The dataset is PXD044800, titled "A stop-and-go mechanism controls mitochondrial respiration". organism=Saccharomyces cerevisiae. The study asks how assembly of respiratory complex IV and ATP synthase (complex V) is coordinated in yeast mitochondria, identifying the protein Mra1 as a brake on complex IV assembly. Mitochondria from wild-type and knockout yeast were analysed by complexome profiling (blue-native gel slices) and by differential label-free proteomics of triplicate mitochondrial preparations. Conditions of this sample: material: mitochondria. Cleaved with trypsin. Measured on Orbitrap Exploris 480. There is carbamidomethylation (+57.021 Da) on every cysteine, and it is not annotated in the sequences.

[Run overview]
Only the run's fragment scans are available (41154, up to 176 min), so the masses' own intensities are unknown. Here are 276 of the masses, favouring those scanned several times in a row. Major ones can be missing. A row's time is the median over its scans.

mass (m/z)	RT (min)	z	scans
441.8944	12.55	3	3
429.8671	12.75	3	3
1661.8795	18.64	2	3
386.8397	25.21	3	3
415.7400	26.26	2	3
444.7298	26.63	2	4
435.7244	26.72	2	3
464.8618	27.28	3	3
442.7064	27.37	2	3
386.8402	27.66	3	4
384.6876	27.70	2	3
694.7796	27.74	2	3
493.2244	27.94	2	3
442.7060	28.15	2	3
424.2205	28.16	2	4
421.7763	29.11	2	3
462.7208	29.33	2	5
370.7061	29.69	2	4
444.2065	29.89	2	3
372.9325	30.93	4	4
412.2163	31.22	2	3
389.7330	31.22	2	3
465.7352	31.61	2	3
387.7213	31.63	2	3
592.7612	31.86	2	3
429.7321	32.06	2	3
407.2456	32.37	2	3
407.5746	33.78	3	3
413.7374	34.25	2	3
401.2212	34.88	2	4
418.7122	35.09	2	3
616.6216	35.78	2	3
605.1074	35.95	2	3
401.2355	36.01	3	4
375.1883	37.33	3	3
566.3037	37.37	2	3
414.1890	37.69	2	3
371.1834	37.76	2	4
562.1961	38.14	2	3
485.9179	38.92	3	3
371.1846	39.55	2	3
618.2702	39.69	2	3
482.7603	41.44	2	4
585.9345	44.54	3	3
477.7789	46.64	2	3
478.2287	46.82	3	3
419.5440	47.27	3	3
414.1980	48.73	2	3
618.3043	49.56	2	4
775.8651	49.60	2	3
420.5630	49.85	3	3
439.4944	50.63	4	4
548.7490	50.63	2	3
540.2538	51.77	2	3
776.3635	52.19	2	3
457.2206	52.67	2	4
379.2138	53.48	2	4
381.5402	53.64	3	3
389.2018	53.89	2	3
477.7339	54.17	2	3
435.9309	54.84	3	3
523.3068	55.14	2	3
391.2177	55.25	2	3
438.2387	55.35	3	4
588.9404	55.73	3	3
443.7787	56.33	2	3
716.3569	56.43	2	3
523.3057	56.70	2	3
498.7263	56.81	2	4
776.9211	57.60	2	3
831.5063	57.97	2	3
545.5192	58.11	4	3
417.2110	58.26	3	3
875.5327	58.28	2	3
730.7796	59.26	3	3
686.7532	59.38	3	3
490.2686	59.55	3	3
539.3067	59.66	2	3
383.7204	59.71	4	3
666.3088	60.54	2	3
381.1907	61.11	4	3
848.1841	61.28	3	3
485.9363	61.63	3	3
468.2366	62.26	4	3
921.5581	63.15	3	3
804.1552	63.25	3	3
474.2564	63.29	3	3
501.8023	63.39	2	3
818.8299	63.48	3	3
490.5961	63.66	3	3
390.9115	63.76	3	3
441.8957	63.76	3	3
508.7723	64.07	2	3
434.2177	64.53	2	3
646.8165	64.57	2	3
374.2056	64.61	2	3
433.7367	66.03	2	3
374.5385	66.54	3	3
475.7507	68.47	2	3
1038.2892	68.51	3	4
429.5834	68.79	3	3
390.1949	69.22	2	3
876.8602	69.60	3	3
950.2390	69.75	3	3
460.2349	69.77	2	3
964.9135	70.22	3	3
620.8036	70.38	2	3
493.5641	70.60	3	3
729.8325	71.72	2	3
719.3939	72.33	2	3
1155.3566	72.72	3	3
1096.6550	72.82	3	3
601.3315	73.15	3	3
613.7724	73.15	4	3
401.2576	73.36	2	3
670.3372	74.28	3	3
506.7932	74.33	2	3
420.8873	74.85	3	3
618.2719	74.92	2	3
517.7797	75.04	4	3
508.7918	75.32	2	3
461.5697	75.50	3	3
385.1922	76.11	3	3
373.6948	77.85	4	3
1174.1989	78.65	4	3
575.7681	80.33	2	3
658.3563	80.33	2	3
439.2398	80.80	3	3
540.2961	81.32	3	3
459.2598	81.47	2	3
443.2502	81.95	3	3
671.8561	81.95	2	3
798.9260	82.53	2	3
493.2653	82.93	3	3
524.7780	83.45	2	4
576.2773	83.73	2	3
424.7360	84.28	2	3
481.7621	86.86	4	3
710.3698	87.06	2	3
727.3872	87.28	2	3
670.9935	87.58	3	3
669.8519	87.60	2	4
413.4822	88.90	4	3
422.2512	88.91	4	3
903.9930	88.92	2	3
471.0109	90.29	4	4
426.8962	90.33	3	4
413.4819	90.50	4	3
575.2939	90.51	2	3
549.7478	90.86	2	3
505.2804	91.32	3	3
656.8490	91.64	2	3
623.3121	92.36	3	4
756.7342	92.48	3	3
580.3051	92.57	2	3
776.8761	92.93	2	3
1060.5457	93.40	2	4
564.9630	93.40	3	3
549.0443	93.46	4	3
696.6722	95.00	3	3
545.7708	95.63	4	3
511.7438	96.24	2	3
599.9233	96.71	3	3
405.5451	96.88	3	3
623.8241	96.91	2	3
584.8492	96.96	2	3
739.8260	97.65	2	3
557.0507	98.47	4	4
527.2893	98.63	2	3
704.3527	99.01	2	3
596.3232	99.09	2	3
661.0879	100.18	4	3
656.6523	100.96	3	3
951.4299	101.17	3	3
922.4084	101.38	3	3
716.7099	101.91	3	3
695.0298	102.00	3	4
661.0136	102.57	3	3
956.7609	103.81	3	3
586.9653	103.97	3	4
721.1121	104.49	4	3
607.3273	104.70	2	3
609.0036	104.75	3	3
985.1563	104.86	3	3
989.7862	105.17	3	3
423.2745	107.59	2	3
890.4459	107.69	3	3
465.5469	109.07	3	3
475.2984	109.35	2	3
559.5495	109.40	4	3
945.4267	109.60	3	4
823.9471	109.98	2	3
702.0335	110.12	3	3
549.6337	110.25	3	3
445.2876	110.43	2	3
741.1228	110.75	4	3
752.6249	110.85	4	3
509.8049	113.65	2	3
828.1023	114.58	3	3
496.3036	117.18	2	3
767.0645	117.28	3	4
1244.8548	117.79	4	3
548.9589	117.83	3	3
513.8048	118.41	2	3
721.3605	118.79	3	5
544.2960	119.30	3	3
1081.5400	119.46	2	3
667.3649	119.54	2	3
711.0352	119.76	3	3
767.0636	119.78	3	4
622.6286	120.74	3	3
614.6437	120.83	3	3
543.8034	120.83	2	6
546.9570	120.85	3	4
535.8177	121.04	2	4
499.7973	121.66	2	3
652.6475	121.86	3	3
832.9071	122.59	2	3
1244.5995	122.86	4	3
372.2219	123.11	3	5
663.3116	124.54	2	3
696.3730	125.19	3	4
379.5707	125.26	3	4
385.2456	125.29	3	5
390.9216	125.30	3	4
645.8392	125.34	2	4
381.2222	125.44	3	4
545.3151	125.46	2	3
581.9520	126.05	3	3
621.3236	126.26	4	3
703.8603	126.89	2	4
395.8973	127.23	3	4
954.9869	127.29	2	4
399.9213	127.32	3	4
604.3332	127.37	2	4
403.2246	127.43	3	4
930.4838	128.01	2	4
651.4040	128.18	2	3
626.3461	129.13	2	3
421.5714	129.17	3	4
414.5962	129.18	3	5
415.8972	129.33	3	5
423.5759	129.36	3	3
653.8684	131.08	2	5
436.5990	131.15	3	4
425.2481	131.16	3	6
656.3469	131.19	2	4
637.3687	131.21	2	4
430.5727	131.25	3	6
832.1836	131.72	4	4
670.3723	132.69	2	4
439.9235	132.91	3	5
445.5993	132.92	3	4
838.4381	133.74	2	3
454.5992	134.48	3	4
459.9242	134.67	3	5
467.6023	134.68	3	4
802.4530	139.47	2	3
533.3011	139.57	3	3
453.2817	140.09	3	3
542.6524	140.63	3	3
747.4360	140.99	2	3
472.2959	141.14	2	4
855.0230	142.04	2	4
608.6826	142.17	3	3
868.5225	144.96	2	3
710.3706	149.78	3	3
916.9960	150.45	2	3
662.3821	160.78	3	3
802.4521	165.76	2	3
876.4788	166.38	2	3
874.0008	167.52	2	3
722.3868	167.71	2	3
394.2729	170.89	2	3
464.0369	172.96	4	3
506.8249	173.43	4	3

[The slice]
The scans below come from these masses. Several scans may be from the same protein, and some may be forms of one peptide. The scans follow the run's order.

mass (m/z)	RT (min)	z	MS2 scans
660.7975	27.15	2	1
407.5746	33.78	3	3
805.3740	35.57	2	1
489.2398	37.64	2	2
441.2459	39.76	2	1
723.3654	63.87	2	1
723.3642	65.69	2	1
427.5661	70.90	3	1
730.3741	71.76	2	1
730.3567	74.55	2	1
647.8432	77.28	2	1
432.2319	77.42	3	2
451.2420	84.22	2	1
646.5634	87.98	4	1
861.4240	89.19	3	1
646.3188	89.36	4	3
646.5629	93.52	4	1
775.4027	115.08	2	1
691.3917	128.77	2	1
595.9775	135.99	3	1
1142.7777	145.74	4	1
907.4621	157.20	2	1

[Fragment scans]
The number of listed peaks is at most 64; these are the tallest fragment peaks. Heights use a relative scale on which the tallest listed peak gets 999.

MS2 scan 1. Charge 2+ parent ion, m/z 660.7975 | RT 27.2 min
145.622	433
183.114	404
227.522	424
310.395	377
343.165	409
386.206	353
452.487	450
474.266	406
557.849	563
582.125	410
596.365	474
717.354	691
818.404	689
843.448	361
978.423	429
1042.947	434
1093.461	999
Suggested sequence: LNDCTNEAQQK, 99%
Source protein: Small ribosomal subunit protein mS43 (MRP1, P10662)
Fragment annotation: y9 1093.461, y6 717.354, y7 818.404, y8 978.423, b3 343.165, y4 474.266, y3-NH3 386.206

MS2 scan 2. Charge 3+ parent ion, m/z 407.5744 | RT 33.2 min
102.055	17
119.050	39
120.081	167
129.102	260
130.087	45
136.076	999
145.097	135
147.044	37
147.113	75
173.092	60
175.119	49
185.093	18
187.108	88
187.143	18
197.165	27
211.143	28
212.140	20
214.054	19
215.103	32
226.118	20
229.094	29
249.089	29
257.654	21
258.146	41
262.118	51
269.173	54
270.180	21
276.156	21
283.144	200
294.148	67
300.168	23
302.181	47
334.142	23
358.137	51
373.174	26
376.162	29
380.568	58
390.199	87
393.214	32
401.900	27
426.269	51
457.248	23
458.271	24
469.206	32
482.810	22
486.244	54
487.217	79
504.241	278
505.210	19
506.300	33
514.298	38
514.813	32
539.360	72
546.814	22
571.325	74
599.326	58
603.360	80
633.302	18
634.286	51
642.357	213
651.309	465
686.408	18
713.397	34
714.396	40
Suggested sequence: KLTM[+15.9949]KPLVM[+15.9949]K, 90%
Source protein: Small ribosomal subunit protein uS5m (MRPS5, P33759)
Fragment annotation: y1-H2O 129.102, y5 603.360, y1 147.113, y5-CH4SO 539.360, y2 294.148, b4-CH4SO 426.269, y5++ 302.181, y1-NH3 130.087, y4 506.300, y3 393.214, y9-CH4SO++ 514.813, precursor-NH3+++ 401.900, y9++ 546.814, y5-CH4SO++ 270.180

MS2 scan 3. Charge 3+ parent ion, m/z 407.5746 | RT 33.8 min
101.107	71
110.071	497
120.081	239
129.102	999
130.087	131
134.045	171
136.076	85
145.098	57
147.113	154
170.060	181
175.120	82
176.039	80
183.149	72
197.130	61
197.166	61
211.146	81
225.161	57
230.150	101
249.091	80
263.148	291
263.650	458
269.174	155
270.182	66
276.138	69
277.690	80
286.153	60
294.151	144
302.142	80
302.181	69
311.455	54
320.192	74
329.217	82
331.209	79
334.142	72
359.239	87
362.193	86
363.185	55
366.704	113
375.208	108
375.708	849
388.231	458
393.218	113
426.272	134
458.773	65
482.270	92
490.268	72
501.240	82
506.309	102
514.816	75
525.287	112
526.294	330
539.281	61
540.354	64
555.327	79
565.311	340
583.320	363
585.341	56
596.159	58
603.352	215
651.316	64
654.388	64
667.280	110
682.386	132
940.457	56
The same precursor as scan 2. Recurring here: scan 2's y1, y2, y3, y4, y5 and y5++.
Suggested sequence: KLTM[+15.9949]KPLVM[+15.9949]K, 90%
Source protein: Small ribosomal subunit protein uS5m (MRPS5, P33759)
Fragment annotation: y1-H2O 129.102, y5 603.352, y1 147.113, y2 294.151, b4-CH4SO 426.272, y1-NH3 130.087, y3 393.218, y3-H2O 375.208, y4 506.309, y2-CH4SO 230.150, y3-CH4SO 329.217, b4 490.268, a1 101.107, y2-H2O 276.138, y5++ 302.181, y5-CH4SO++ 270.182, b2-NH3 225.161

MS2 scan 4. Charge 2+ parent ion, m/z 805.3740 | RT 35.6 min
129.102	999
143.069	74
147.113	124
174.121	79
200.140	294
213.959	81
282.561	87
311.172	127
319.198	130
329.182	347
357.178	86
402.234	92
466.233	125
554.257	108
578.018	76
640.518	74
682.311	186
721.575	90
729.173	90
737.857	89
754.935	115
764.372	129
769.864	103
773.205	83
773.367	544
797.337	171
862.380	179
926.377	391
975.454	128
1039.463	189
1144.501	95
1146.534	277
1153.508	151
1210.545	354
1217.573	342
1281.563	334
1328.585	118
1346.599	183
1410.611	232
Suggested sequence: AKEAGNLEDSEM[+15.9949]TAK, 99%
Source protein: Small ribosomal subunit protein mS43 (MRP1, P10662)
Fragment annotation: y1-H2O 129.102, y8 926.377, b3 329.182, y12-CH4SO 1217.573, y12 1281.563, b2 200.140, y11-CH4SO 1146.534, y13 1410.611, y9 1039.463, y6 682.311, y8-CH4SO 862.380, y7 797.337, y10 1153.508, y3 319.198, b3-H2O 311.172, y4 466.233, y1 147.113, b6-NH3 554.257, y14++ 769.864, b11 1144.501, y4-CH4SO 402.234, y14-CH4SO++ 737.857, int. NLE 357.178

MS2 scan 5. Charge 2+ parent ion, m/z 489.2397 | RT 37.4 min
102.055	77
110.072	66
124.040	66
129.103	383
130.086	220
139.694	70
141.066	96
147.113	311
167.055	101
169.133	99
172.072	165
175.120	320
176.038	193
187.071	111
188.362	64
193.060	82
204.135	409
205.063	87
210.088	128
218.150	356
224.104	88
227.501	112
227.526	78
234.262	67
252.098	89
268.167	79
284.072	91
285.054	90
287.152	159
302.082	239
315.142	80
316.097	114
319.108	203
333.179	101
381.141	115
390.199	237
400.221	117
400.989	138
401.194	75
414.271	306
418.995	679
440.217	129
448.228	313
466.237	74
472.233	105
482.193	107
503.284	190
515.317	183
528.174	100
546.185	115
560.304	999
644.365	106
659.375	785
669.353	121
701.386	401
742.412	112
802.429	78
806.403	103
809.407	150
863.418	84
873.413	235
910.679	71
Suggested sequence: NGM[+15.9949]VGLGEGK, 99%
Source protein: Small ribosomal subunit protein uS5m (MRPS5, P33759)
Fragment annotation: y6 560.304, y7 659.375, y2 204.135, y1-H2O 129.103, y1 147.113, b3-NH3 302.082, y4 390.199, y1-NH3 130.086, b3 319.108, y5 503.284, b2 172.072, y8-CH4SO 742.412, y8 806.403, y3 333.179, immonium E 102.055

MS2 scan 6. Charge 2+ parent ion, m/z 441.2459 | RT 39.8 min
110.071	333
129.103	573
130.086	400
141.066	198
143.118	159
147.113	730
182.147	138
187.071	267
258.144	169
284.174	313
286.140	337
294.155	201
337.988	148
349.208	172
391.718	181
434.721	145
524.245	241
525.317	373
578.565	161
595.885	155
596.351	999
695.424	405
Suggested sequence: ADVAAGLHK, 99%
Source protein: Small ribosomal subunit protein uS5m (MRPS5, P33759)
Fragment annotation: y6 596.351, y1 147.113, y1-H2O 129.103, y7 695.424, y1-NH3 130.086, y5 525.317, b3 286.140, immonium H 110.071, y2 284.174, b2 187.071, a3 258.144

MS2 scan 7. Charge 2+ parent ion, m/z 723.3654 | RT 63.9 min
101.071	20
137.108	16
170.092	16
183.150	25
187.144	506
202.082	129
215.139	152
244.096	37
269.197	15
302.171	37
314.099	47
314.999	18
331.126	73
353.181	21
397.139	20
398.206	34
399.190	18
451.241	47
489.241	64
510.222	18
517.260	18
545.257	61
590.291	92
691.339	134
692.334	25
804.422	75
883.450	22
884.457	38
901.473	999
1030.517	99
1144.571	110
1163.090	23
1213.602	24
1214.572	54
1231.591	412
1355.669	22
Suggested sequence: TISNEPLTTGNE[+14.0157]R, 85%
Source protein: Small ribosomal subunit protein mS43 (MRP1, P10662)
Fragment annotation: y8 901.473, a2 187.144, y11 1231.591, b2 215.139, y6 691.339, int. SN 202.082, y9 1030.517, y5 590.291, y7 804.422, int. SNE 331.126, y4 489.241, b5 545.257, y11-NH3 1214.572, y8++ 451.241, b3 302.171, b4-H2O 398.206, a5 517.260, b4-NH3 399.190

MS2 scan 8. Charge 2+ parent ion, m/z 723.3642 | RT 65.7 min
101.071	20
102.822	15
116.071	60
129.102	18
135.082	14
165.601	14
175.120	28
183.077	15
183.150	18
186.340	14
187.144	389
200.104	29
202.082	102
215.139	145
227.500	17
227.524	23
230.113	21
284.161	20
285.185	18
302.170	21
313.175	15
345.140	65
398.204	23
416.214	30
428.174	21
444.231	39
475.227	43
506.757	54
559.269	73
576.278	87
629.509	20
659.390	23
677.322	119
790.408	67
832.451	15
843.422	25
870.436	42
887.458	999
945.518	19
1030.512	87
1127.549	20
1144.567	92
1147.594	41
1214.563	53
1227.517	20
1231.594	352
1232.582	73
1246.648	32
Same precursor as scan 7, but 2 min later. A modification may sit on another residue here, which would move the fragments between the two sites. The peaks in common include that scan's b2, b3, y9 and y11.
Suggested sequence: TISNE[+14.0157]PLTTGNER, 90%
Source protein: Small ribosomal subunit protein mS43 (MRP1, P10662)
Fragment annotation: y8 887.458, a2 187.144, y11 1231.594, b2 215.139, y6 677.322, int. SN 202.082, y10 1144.567, y9 1030.512, y5 576.278, b5 559.269, y7 790.408, int. SNE[+14.0157] 345.140, y9-H2O++ 506.757, y11-NH3 1214.563, y4 475.227, y8-NH3 870.436, y8++ 444.231, b4 416.214, y1 175.120, b4-H2O 398.204, b3 302.170, y10-NH3 1127.549, b3-H2O 284.161

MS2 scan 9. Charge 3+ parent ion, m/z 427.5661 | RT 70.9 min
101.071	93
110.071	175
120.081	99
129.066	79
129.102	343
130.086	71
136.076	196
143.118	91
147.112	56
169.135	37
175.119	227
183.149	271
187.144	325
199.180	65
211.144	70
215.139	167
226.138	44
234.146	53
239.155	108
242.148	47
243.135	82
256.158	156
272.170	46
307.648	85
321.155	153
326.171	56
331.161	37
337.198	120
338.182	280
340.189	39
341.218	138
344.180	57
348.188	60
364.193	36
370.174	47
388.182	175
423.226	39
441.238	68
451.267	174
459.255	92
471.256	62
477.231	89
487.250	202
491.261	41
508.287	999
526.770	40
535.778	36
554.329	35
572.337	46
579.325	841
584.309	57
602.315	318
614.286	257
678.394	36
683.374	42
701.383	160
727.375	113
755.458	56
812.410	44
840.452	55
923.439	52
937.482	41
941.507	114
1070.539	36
Suggested sequence: PLETLIHENSK, 99%
Source protein: Small ribosomal subunit protein mS43 (MRP1, P10662)
Fragment annotation: y1-H2O 129.102, a2 183.149, y5 614.286, immonium H 110.071, y8 941.507, y6 727.375, y4 477.231, y5++ 307.648, y1-NH3 130.086, b2 211.144, b4 441.238, y8++ 471.256, y3 348.188, int. LET 344.180, y1 147.112, int. LET-H2O 326.171, y7 840.452, y2 234.146, y9-H2O++ 526.770, b3 340.189, b4-H2O 423.226, y3-NH3 331.161, y9 1070.539, y6++ 364.193, y9++ 535.778, b5 554.329

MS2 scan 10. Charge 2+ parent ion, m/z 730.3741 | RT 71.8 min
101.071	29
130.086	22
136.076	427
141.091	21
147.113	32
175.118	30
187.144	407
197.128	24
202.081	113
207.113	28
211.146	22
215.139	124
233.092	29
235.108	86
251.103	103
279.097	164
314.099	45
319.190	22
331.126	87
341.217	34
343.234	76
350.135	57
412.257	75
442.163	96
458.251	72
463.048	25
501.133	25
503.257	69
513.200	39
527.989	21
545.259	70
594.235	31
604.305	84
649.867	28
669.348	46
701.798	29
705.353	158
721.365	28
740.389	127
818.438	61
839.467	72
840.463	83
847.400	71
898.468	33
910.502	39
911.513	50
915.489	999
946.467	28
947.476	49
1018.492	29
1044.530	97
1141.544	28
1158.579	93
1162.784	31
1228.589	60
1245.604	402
Relative to scan 7, this peptide measures about 14.02 Da heavier. Shared peaks include scan 7's b2 and b5. Moved by the same mass: that scan's y4 to 503.257, y5 to 604.305, y6 to 705.353, y7 to 818.438, y8 to 915.489.
Suggested sequence: TISNEPLTTGNE[+14.0157]R[+14.0157], 85%
Source protein: Small ribosomal subunit protein mS43 (MRP1, P10662)
Fragment annotation: y8 915.489, a2 187.144, y11 1245.604, y6 705.353, b2 215.139, int. SN 202.081, y9 1044.530, y10 1158.579, int. SNE 331.126, y5 604.305, y8++ 458.251, b5 545.259, y4 503.257, y7 818.438, y11-NH3 1228.589, y8-NH3 898.468, y10-NH3 1141.544, precursor-H2O++ 721.365, b2-H2O 197.128, int. PL 211.146

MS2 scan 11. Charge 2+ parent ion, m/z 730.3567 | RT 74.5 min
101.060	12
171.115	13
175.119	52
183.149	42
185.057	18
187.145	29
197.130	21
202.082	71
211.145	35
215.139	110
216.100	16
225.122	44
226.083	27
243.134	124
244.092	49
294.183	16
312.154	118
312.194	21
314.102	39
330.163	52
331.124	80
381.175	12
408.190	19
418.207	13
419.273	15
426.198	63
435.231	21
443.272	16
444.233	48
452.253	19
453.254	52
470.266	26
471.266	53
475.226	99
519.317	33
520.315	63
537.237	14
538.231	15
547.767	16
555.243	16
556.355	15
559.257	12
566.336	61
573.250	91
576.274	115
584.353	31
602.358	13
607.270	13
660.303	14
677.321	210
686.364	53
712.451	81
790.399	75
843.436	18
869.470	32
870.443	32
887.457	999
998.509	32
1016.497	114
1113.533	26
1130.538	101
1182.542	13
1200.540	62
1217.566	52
Compared with scan 8, the neutral mass is about 13.99 Da heavier. The peaks in common include scan 8's y1, y4, y5, y6, y7, y8 and y8++. Shifted by that mass: scan 8's b5 to 573.250.
Suggested sequence: [+27.9949]-TISNEPLTTGNER, 80% or T[+27.9949]ISNEPLTTGNER, 5%
Localization is not certain.
Source protein: Small ribosomal subunit protein mS43 (MRP1, P10662)
Fragment annotation under the best match: y8 887.457, y6 677.321, b2 243.134, b3-H2O 312.154, y5 576.274, y9 1016.497, a2 215.139, y10 1130.538, y4 475.226, b5 573.250, int. SNE 331.124, y7 790.399, int. SN 202.082, b4-H2O 426.198, y11-NH3 1200.540, b3 330.163, y11 1217.566, y1 175.119, int. NE 244.092, y8++ 444.233, b2-H2O 225.122, int. PL-CO 183.149, int. PL 211.145, int. NE-H2O 226.083, int. PLT 312.194, y8-H2O++ 435.231, int. PLT-H2O 294.183, b5-H2O 555.243, int. NE-CO 216.100, y6-NH3 660.303, y3 418.207

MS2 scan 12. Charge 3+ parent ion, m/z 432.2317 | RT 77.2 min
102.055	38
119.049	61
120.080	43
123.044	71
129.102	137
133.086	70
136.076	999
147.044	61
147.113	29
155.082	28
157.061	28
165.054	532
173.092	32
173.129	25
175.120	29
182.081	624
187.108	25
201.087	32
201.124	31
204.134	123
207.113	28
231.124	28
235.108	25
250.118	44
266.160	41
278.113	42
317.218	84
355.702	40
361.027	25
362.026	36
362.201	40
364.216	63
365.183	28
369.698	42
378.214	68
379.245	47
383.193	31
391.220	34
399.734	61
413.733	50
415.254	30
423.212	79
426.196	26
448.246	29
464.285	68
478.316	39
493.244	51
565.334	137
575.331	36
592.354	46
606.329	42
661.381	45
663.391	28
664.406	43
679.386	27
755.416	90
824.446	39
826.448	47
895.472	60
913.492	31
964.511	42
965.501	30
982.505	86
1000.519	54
Suggested sequence: KHIVNYASSLY, 99%
Source protein: Small ribosomal subunit protein mS43 (MRP1, P10662)
Fragment annotation: immonium Y 136.076, y1 182.081, b6 755.416, b9-H2O 982.505, b6++ 378.214, b8-H2O 895.472, b9 1000.519, b7++ 413.733, b3 379.245, b7 826.448, b5 592.354, int. NY-CO 250.118, int. NY 278.113, b6-NH3++ 369.698, b2 266.160, b4 478.316, b5-NH3 575.331, int. SL 201.124, b8 913.492, b8-H2O++ 448.246, int. YA-CO 207.113, int. SL-CO 173.129, int. YA 235.108

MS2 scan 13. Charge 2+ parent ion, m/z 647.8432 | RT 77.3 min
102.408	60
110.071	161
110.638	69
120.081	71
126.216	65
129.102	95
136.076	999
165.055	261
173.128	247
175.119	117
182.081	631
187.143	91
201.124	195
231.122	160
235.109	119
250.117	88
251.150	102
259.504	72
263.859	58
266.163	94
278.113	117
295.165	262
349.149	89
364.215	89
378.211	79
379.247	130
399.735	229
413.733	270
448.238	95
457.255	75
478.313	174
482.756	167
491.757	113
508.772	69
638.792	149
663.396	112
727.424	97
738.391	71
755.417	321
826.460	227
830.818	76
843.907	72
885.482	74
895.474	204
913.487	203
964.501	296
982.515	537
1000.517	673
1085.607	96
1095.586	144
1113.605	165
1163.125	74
The same neutral mass as scan 12, at another charge and at about the same time. Shared peaks include scan 12's b4, b6, b6++, b7, b7++, b8, b9 and y1.
Suggested sequence: KHIVNYASSLY, 99%
Source protein: Small ribosomal subunit protein mS43 (MRP1, P10662)
Fragment annotation: immonium Y 136.076, b9 1000.517, y1 182.081, b9-H2O 982.515, b6 755.417, b7++ 413.733, y2 295.165, int. SL-CO 173.128, b7 826.460, b8-H2O 895.474, b8 913.487, int. SL 201.124, b4 478.313, b10 1113.605, immonium H 110.071, b10-H2O 1095.586, b3 379.247, int. YA 235.109, int. NY 278.113, b9-H2O++ 491.757, int. HI 251.150, a6 727.424, a10 1085.607, b8-H2O++ 448.238, b2 266.163, int. NYA 349.149, int. NY-CO 250.117, b6++ 378.211, b8++ 457.255, b6-NH3 738.391

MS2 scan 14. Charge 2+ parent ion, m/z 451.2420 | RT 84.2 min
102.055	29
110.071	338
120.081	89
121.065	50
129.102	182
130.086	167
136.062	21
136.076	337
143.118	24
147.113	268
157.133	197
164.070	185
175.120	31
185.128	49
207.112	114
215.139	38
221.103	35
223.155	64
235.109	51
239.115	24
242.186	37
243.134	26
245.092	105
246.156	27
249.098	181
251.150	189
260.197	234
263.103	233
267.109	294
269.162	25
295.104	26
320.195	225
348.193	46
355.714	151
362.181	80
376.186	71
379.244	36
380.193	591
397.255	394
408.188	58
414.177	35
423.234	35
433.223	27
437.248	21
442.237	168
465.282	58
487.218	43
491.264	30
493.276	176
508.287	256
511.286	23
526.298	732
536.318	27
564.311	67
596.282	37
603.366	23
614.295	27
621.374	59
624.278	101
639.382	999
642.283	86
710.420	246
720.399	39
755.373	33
Suggested sequence: [+27.9949]-YALEHLK, 85%
Source protein: Small ribosomal subunit protein mS43 (MRP1, P10662)
Fragment annotation: y5 639.382, y4 526.298, int. LEH 380.193, y3 397.255, immonium H 110.071, immonium Y 136.076, int. EH 267.109, y1 147.113, y4-H2O 508.287, y6 710.420, y2 260.197, b2 263.103, y5++ 320.195, int. AL-CO 157.133, int. HL 251.150, a1 164.070, y1-H2O 129.102, int. EH-H2O 249.098, int. LEHL 493.276, precursor-H2O++ 442.237, y1-NH3 130.086, y6++ 355.714, b2-H2O 245.092, b5-H2O 624.278, b5 642.283, int. LEH-H2O 362.181, b3 376.186, int. HL-CO 223.155, y5-H2O 621.374, a2 235.109, int. AL 185.128, a3 348.193, b4-H2O 487.218, int. LE-CO 215.139, y2-H2O 242.186, y3-H2O 379.244, b6 755.373, immonium E 102.055, a5 614.295, int. LE 243.134, int. EH-CO 239.115

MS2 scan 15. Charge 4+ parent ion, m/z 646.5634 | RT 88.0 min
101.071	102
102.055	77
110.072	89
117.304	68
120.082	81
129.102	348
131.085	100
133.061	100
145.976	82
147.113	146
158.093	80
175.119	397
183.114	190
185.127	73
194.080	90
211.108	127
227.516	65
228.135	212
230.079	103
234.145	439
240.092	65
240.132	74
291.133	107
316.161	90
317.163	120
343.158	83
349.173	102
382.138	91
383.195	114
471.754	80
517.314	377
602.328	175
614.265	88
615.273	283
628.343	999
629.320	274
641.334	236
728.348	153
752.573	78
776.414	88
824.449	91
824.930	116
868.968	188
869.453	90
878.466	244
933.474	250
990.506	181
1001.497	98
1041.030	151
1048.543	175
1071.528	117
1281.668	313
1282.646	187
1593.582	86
Suggested sequence: LNDCTNEAQQKPLETLIHEN[+0.9840]SK, 99%
Source protein: Small ribosomal subunit protein mS43 (MRP1, P10662)
Fragment annotation: y2 234.145, y1-H2O 129.102, y11 1281.668, y5 615.273, y16++ 933.474, y11++ 641.334, b2 228.135, y15++ 868.968, y17++ 990.506, y6 728.348, y18++ 1041.030, y1 147.113, b2-NH3 211.108, y9 1071.528, y14-NH3++ 824.930, immonium Q 101.071, y3 349.173, y14-H2O++ 824.449, int. HEN[+0.9840] 382.138, immonium H 110.072, b3 343.158, y8++ 471.754, immonium E 102.055

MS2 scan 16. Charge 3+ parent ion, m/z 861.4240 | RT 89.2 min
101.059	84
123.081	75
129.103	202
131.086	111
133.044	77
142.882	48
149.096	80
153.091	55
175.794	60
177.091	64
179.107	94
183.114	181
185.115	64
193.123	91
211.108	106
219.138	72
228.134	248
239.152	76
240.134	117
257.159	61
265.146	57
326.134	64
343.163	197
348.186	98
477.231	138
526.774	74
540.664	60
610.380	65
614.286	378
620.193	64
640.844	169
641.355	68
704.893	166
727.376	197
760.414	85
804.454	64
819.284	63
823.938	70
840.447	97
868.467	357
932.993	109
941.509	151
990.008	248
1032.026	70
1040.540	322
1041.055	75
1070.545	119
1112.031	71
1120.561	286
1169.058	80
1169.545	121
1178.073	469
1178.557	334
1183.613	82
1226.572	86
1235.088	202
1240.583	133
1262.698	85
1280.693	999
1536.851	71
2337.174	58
Against scan 15, this peptide measures about 0.97 Da lighter. Shared peaks include that scan's b2 and b3. Moved by the same mass, divided by the ion's charge: scan 15's y5 to 614.286, y6 to 727.376, y9 to 1070.545, y11 to 1280.693, y11++ to 640.844.
Suggested sequence: LNDCTNEAQQKPLETLIHENSK, 99%
Source protein: Small ribosomal subunit protein mS43 (MRP1, P10662)
Fragment annotation: y11 1280.693, y20++ 1178.073, y5 614.286, y15++ 868.467, y18++ 1040.540, y19++ 1120.561, y17++ 990.008, b2 228.134, y1-H2O 129.103, y21++ 1235.088, y6 727.376, b3 343.163, y11++ 640.844, y12++ 704.893, y8 941.509, y4 477.231, y20-NH3++ 1169.545, y9 1070.545, y16++ 932.993, b2-NH3 211.108, y3 348.186, y7 840.447, y21-NH3++ 1226.572, y11-H2O 1262.698, y13-NH3++ 760.414, y10 1183.613, y20-H2O++ 1169.058, immonium C(cam) 133.044, y9-H2O++ 526.774, y19-NH3++ 1112.031, y13 1536.851, y14-H2O++ 823.938, y18-NH3++ 1032.026, b3-NH3 326.134, int. QK 257.159

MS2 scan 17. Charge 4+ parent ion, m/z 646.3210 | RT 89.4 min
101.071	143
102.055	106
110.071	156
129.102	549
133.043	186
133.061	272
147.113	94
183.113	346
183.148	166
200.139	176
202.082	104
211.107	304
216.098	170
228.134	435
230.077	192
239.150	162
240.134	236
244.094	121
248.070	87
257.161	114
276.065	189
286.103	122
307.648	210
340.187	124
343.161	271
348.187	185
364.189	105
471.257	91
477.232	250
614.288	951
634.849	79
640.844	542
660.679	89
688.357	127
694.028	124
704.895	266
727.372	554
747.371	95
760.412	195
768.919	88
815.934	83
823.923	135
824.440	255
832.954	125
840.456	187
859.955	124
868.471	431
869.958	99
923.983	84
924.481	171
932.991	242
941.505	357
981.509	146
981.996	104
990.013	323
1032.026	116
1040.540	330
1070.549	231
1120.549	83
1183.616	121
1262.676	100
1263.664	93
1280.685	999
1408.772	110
Same neutral mass as scan 16, at another charge and at about the same time. Recurring here: scan 16's y11, y11++, y12++, y15++, y16++, y17++, y18++ and y19++.
Suggested sequence: LNDCTNEAQQKPLETLIHENSK, 99%
Source protein: Small ribosomal subunit protein mS43 (MRP1, P10662)
Fragment annotation: y11 1280.685, y5 614.288, y6 727.372, y1-H2O 129.102, y11++ 640.844, b2 228.134, y15++ 868.471, y8 941.505, y18++ 1040.540, y17++ 990.013, b2-NH3 211.107, b3 343.161, y12++ 704.895, y14-NH3++ 824.440, y4 477.232, y16++ 932.991, y9 1070.549, y5++ 307.648, y13-NH3++ 760.412, int. ND 230.077, int. DC 276.065, y7 840.456, immonium C(cam) 133.043, y3 348.187, a2 200.139, y8-NH3 924.481, int. TN 216.098, immonium H 110.071, y17-NH3++ 981.509, immonium Q 101.071, y14++ 832.954, y18+++ 694.028, int. PLE 340.187, y15-NH3++ 859.955, int. NE 244.094, y18-NH3++ 1032.026, int. QK 257.161, y12 1408.772, immonium E 102.055, y6++ 364.189, int. NS 202.082, y11-H2O 1262.676, y19+++ 747.371, y1 147.113, y11-NH3 1263.664, y8++ 471.257, y13++ 768.919, int. DC-CO 248.070, y16-H2O++ 923.983, y19++ 1120.549

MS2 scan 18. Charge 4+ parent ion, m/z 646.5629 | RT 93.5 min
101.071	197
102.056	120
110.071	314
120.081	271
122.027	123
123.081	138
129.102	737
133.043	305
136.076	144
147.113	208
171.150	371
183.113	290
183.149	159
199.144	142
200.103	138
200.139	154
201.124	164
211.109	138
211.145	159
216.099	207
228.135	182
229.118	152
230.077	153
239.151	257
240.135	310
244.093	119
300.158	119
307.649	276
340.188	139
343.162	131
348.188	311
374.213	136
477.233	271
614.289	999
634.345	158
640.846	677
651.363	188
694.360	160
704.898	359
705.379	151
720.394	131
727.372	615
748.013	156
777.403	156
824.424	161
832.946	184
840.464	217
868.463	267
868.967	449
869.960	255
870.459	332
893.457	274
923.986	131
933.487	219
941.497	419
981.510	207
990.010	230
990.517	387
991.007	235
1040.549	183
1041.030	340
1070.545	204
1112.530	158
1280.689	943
The same precursor as scan 15, but 6 min later. A modification may sit on another residue here, which would move the fragments between the two sites. Shared peaks include that scan's b2, b3, y1, y15++, y16++, y17++ and y18++.
Suggested sequence: LNDCTNEAQ[+0.9840]QKPLETLIHENSK, 50% or LNDCTNEAQQ[+0.9840]KPLETLIHENSK, 35% or LNDCTN[+0.9840]EAQQKPLETLIHENSK, 5%
Localization is not certain.
Source protein: Small ribosomal subunit protein mS43 (MRP1, P10662)
Fragment annotation under the best match: y5 614.289, y11 1280.689, y1-H2O 129.102, y11++ 640.846, y6 727.372, y15++ 868.967, y8 941.497, y17++ 990.517, y12++ 704.898, y18++ 1041.030, immonium H 110.071, y3 348.188, immonium C(cam) 133.043, y5++ 307.649, y4 477.233, y16++ 933.487, y7 840.464, y1 147.113, int. TN 216.099, y17-H2O++ 981.510, y9 1070.545, immonium Q 101.071, b2 228.135, y18+++ 694.360, int. PL 211.145, int. PL-CO 183.149, y19-NH3++ 1112.530, a2 200.139, int. ND 230.077, int. PLE 340.188, b2-NH3 211.109, b3 343.162, immonium E 102.056, int. NE 244.093

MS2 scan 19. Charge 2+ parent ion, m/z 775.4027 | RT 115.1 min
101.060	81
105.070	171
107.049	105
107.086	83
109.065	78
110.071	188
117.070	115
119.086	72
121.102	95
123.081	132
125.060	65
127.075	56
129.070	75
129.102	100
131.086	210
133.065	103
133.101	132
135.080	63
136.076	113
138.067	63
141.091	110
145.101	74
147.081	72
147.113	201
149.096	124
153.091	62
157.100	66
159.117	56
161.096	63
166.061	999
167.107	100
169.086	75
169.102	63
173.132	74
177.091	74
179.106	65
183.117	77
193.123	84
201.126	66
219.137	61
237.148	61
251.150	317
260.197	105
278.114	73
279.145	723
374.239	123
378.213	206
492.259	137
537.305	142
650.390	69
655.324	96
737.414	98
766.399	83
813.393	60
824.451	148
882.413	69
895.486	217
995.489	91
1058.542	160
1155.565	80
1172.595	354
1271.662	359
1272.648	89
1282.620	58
Suggested sequence: [+27.9949]-HIVNYASSLYNLK, 90%
Source protein: Small ribosomal subunit protein mS43 (MRP1, P10662)
Fragment annotation: b1 166.061, b2 279.145, y11 1271.662, y10 1172.595, a2 251.150, y8 895.486, b3 378.213, y1 147.113, immonium H 110.071, y9 1058.542, y7 824.451, y4 537.305, b4 492.259, y3 374.239, immonium Y 136.076, y2 260.197, y1-H2O 129.102, y6 737.414, b5 655.324, b9-H2O 995.489, precursor-H2O++ 766.399, y10-NH3 1155.565, int. NY 278.114, y5 650.390, b8-H2O 882.413, a1 138.067, b7 813.393

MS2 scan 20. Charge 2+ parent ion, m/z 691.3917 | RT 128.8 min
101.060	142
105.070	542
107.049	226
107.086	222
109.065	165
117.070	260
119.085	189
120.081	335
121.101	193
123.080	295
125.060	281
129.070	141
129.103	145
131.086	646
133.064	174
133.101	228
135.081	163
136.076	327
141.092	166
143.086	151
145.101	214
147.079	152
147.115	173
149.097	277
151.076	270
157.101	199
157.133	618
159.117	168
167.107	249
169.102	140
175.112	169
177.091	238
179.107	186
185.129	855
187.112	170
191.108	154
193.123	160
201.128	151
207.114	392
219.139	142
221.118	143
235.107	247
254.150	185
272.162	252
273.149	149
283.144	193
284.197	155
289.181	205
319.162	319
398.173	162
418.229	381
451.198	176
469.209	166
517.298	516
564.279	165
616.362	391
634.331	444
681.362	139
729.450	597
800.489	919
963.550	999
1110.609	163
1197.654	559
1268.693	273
Suggested sequence: IASFYALVVVGDK, 99%
Source protein: Small ribosomal subunit protein uS5m (MRPS5, P33759)
Fragment annotation: y9 963.550, y8 800.489, b2 185.129, a2 157.133, y7 729.450, y11 1197.654, y5 517.298, int. SF-CO 207.114, y6 616.362, y4 418.229, immonium F 120.081, immonium Y 136.076, y3 319.162, y12 1268.693, b3 272.162, int. SF 235.107, b3-H2O 254.150, y1 147.115, int. ASFY 469.209, b5-H2O 564.279, y10 1110.609, int. SFY 398.173, int. ALV 284.197, y1-H2O 129.103

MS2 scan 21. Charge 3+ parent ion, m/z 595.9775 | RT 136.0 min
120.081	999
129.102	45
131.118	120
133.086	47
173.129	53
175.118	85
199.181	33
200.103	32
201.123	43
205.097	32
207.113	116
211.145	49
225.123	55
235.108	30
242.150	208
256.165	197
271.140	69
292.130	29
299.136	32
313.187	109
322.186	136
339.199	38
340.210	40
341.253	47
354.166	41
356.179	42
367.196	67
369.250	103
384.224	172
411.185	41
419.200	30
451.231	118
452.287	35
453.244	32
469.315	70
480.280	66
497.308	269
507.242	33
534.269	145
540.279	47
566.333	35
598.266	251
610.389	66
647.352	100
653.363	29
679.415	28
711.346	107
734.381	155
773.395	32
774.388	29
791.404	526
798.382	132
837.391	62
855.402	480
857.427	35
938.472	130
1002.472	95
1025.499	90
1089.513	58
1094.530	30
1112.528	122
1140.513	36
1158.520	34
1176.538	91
Suggested sequence: LQAALISSFGSLM[+15.9949]EFR, 99%
Source protein: Small ribosomal subunit protein mS43 (MRP1, P10662)
Fragment annotation: immonium F 120.081, y7-CH4SO 791.404, y7 855.402, b5 497.308, y4 598.266, b2 242.150, int. AAL 256.165, b4 384.224, y6-CH4SO 734.381, y4-CH4SO 534.269, y2 322.186, y6 798.382, y8-CH4SO 938.472, y3 451.231, int. SF-CO 207.113, b3 313.187, y5 711.346, int. AALI 369.250, y5-CH4SO 647.352, y8 1002.472, y10 1176.538, y9-CH4SO 1025.499, y1 175.118, a5 469.315, int. QAA 271.140, b4-NH3 367.196, b6 610.389, b5-NH3 480.280, y7-H2O 837.391, y9 1089.513, b2-NH3 225.123, int. IS-CO 173.129, int. IS 201.123, y5++ 356.179, y10-H2O 1158.520, int. QA 200.103, int. FG 205.097, y7-H2O++ 419.200, int. SF 235.108, int. SFG 292.130, b7-H2O 679.415

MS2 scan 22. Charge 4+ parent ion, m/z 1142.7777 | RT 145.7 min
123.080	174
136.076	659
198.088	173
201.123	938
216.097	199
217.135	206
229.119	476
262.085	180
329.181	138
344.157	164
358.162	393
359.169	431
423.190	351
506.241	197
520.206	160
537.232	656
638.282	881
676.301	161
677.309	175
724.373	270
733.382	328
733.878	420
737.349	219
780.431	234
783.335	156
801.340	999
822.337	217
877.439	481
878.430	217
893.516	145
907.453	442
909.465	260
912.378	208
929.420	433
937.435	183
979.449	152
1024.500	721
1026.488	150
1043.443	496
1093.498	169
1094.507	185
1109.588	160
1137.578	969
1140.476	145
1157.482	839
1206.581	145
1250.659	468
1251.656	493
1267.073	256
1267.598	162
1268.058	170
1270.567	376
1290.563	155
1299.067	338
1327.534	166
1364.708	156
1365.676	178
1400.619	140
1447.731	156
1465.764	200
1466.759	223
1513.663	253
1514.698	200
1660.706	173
Suggested sequence: DIEYDKLFILNTYNAGTPFNFSTSGVM[+15.9949]NELNNQYTNM[+15.9949]EK, 99%
Source protein: Small ribosomal subunit protein mS43 (MRP1, P10662)
Fragment annotation: y6 801.340, b9 1137.578, a2 201.123, y5 638.282, y9 1157.482, b8 1024.500, immonium Y 136.076, y4 537.232, y8 1043.443, b10 iso1 1251.656, b7 877.439, b2 229.119, b10 1250.659, b15++ 907.453, int. PFN 359.169, b12++ iso1 733.878, b3 358.162, y10 1270.567, y3 423.190, y22++ 1299.067, b12++ 733.382, b12-H2O++ 724.373, y22-CH4SO++ 1267.073, y12 1513.663, b12 iso1 1466.759, y6-CH4SO 737.349, y13-NH3++ 822.337, y7-NH3 912.378, b12 1465.764, int. NT 216.097, int. PFNF 506.241, int. M[+15.9949]N 262.085, int. NT-H2O 198.088, y13 1660.706, int. NAGT 344.157, a9 1109.588, y4-NH3 520.206, y6-H2O 783.335, b12-H2O 1447.731, b11 1364.708, y22-NH3++ 1290.563, y8-CH4SO 979.449, b18-NH3++ 1026.488, y9-NH3 1140.476, y10-CH4SO 1206.581, int. LNT 329.181

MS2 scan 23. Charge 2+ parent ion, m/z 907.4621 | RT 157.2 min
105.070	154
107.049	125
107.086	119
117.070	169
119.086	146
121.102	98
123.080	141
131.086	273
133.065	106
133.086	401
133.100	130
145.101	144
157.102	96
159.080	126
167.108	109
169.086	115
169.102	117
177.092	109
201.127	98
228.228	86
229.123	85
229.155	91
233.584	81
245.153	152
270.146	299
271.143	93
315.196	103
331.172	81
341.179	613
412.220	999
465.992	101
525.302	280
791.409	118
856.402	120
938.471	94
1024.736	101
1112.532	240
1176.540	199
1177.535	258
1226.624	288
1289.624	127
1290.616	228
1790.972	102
Suggested sequence: [+27.9949]-LQAALISSFGSLM[+15.9949]EFR, 40%
Source protein: Small ribosomal subunit protein mS43 (MRP1, P10662), if the peptide is right
Fragment annotation: b4 412.220, b3 341.179, b2 270.146, b5 525.302, y10 iso1 1177.535, y10 1176.540, y11 1289.624, y7-CH4SO 791.409, y8-CH4SO 938.471, int. QAA 271.143

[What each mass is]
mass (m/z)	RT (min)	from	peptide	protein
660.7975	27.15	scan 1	LNDCTNEAQQK	MRP1
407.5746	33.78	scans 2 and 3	KLTM[+15.9949]KPLVM[+15.9949]K	MRPS5
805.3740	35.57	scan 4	AKEAGNLEDSEM[+15.9949]TAK	MRP1
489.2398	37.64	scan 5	NGM[+15.9949]VGLGEGK	MRPS5
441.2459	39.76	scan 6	ADVAAGLHK	MRPS5
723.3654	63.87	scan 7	TISNEPLTTGNE[+14.0157]R	MRP1
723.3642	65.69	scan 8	TISNE[+14.0157]PLTTGNER	MRP1
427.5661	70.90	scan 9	PLETLIHENSK	MRP1
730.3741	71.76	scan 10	TISNEPLTTGNE[+14.0157]R[+14.0157]	MRP1
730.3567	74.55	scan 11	[+27.9949]-TISNEPLTTGNER (site uncertain)	MRP1
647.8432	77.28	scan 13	KHIVNYASSLY	MRP1
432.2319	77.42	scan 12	KHIVNYASSLY	MRP1
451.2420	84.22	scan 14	[+27.9949]-YALEHLK	MRP1
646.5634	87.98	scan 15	LNDCTNEAQQKPLETLIHEN[+0.9840]SK	MRP1
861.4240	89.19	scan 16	LNDCTNEAQQKPLETLIHENSK	MRP1
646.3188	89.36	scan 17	LNDCTNEAQQKPLETLIHENSK	MRP1
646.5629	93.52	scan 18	LNDCTNEAQ[+0.9840]QKPLETLIHENSK (site uncertain)	MRP1
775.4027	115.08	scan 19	[+27.9949]-HIVNYASSLYNLK	MRP1
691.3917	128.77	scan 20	IASFYALVVVGDK	MRPS5
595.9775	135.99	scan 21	LQAALISSFGSLM[+15.9949]EFR	MRP1
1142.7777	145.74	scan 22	DIEYDKLFILNTYNAGTPFNFSTSGVM[+15.9949]NELNNQYTNM[+15.9949]EK	MRP1
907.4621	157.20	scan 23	[+27.9949]-LQAALISSFGSLM[+15.9949]EFR (only a guess)	MRP1, if the peptide is right

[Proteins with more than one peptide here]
- Scans 1, 4, 7, 8, 9, 10, 11, 12, 13, 14, 15, 16, 17, 18, 19, 21 and 22: 10 peptides of Small ribosomal subunit protein mS43 (MRP1, P10662). These scans cover residues 17-23, 52-73, 78-91, 125-153, 190-228 and 231-245 of its 321 residues. Scan 23 may belong here too.
- Scans 2, 3, 5, 6 and 20: 4 peptides of Small ribosomal subunit protein uS5m (MRPS5, P33759). These scans cover residues 123-131, 143-152 and 163-185 of its 307 residues.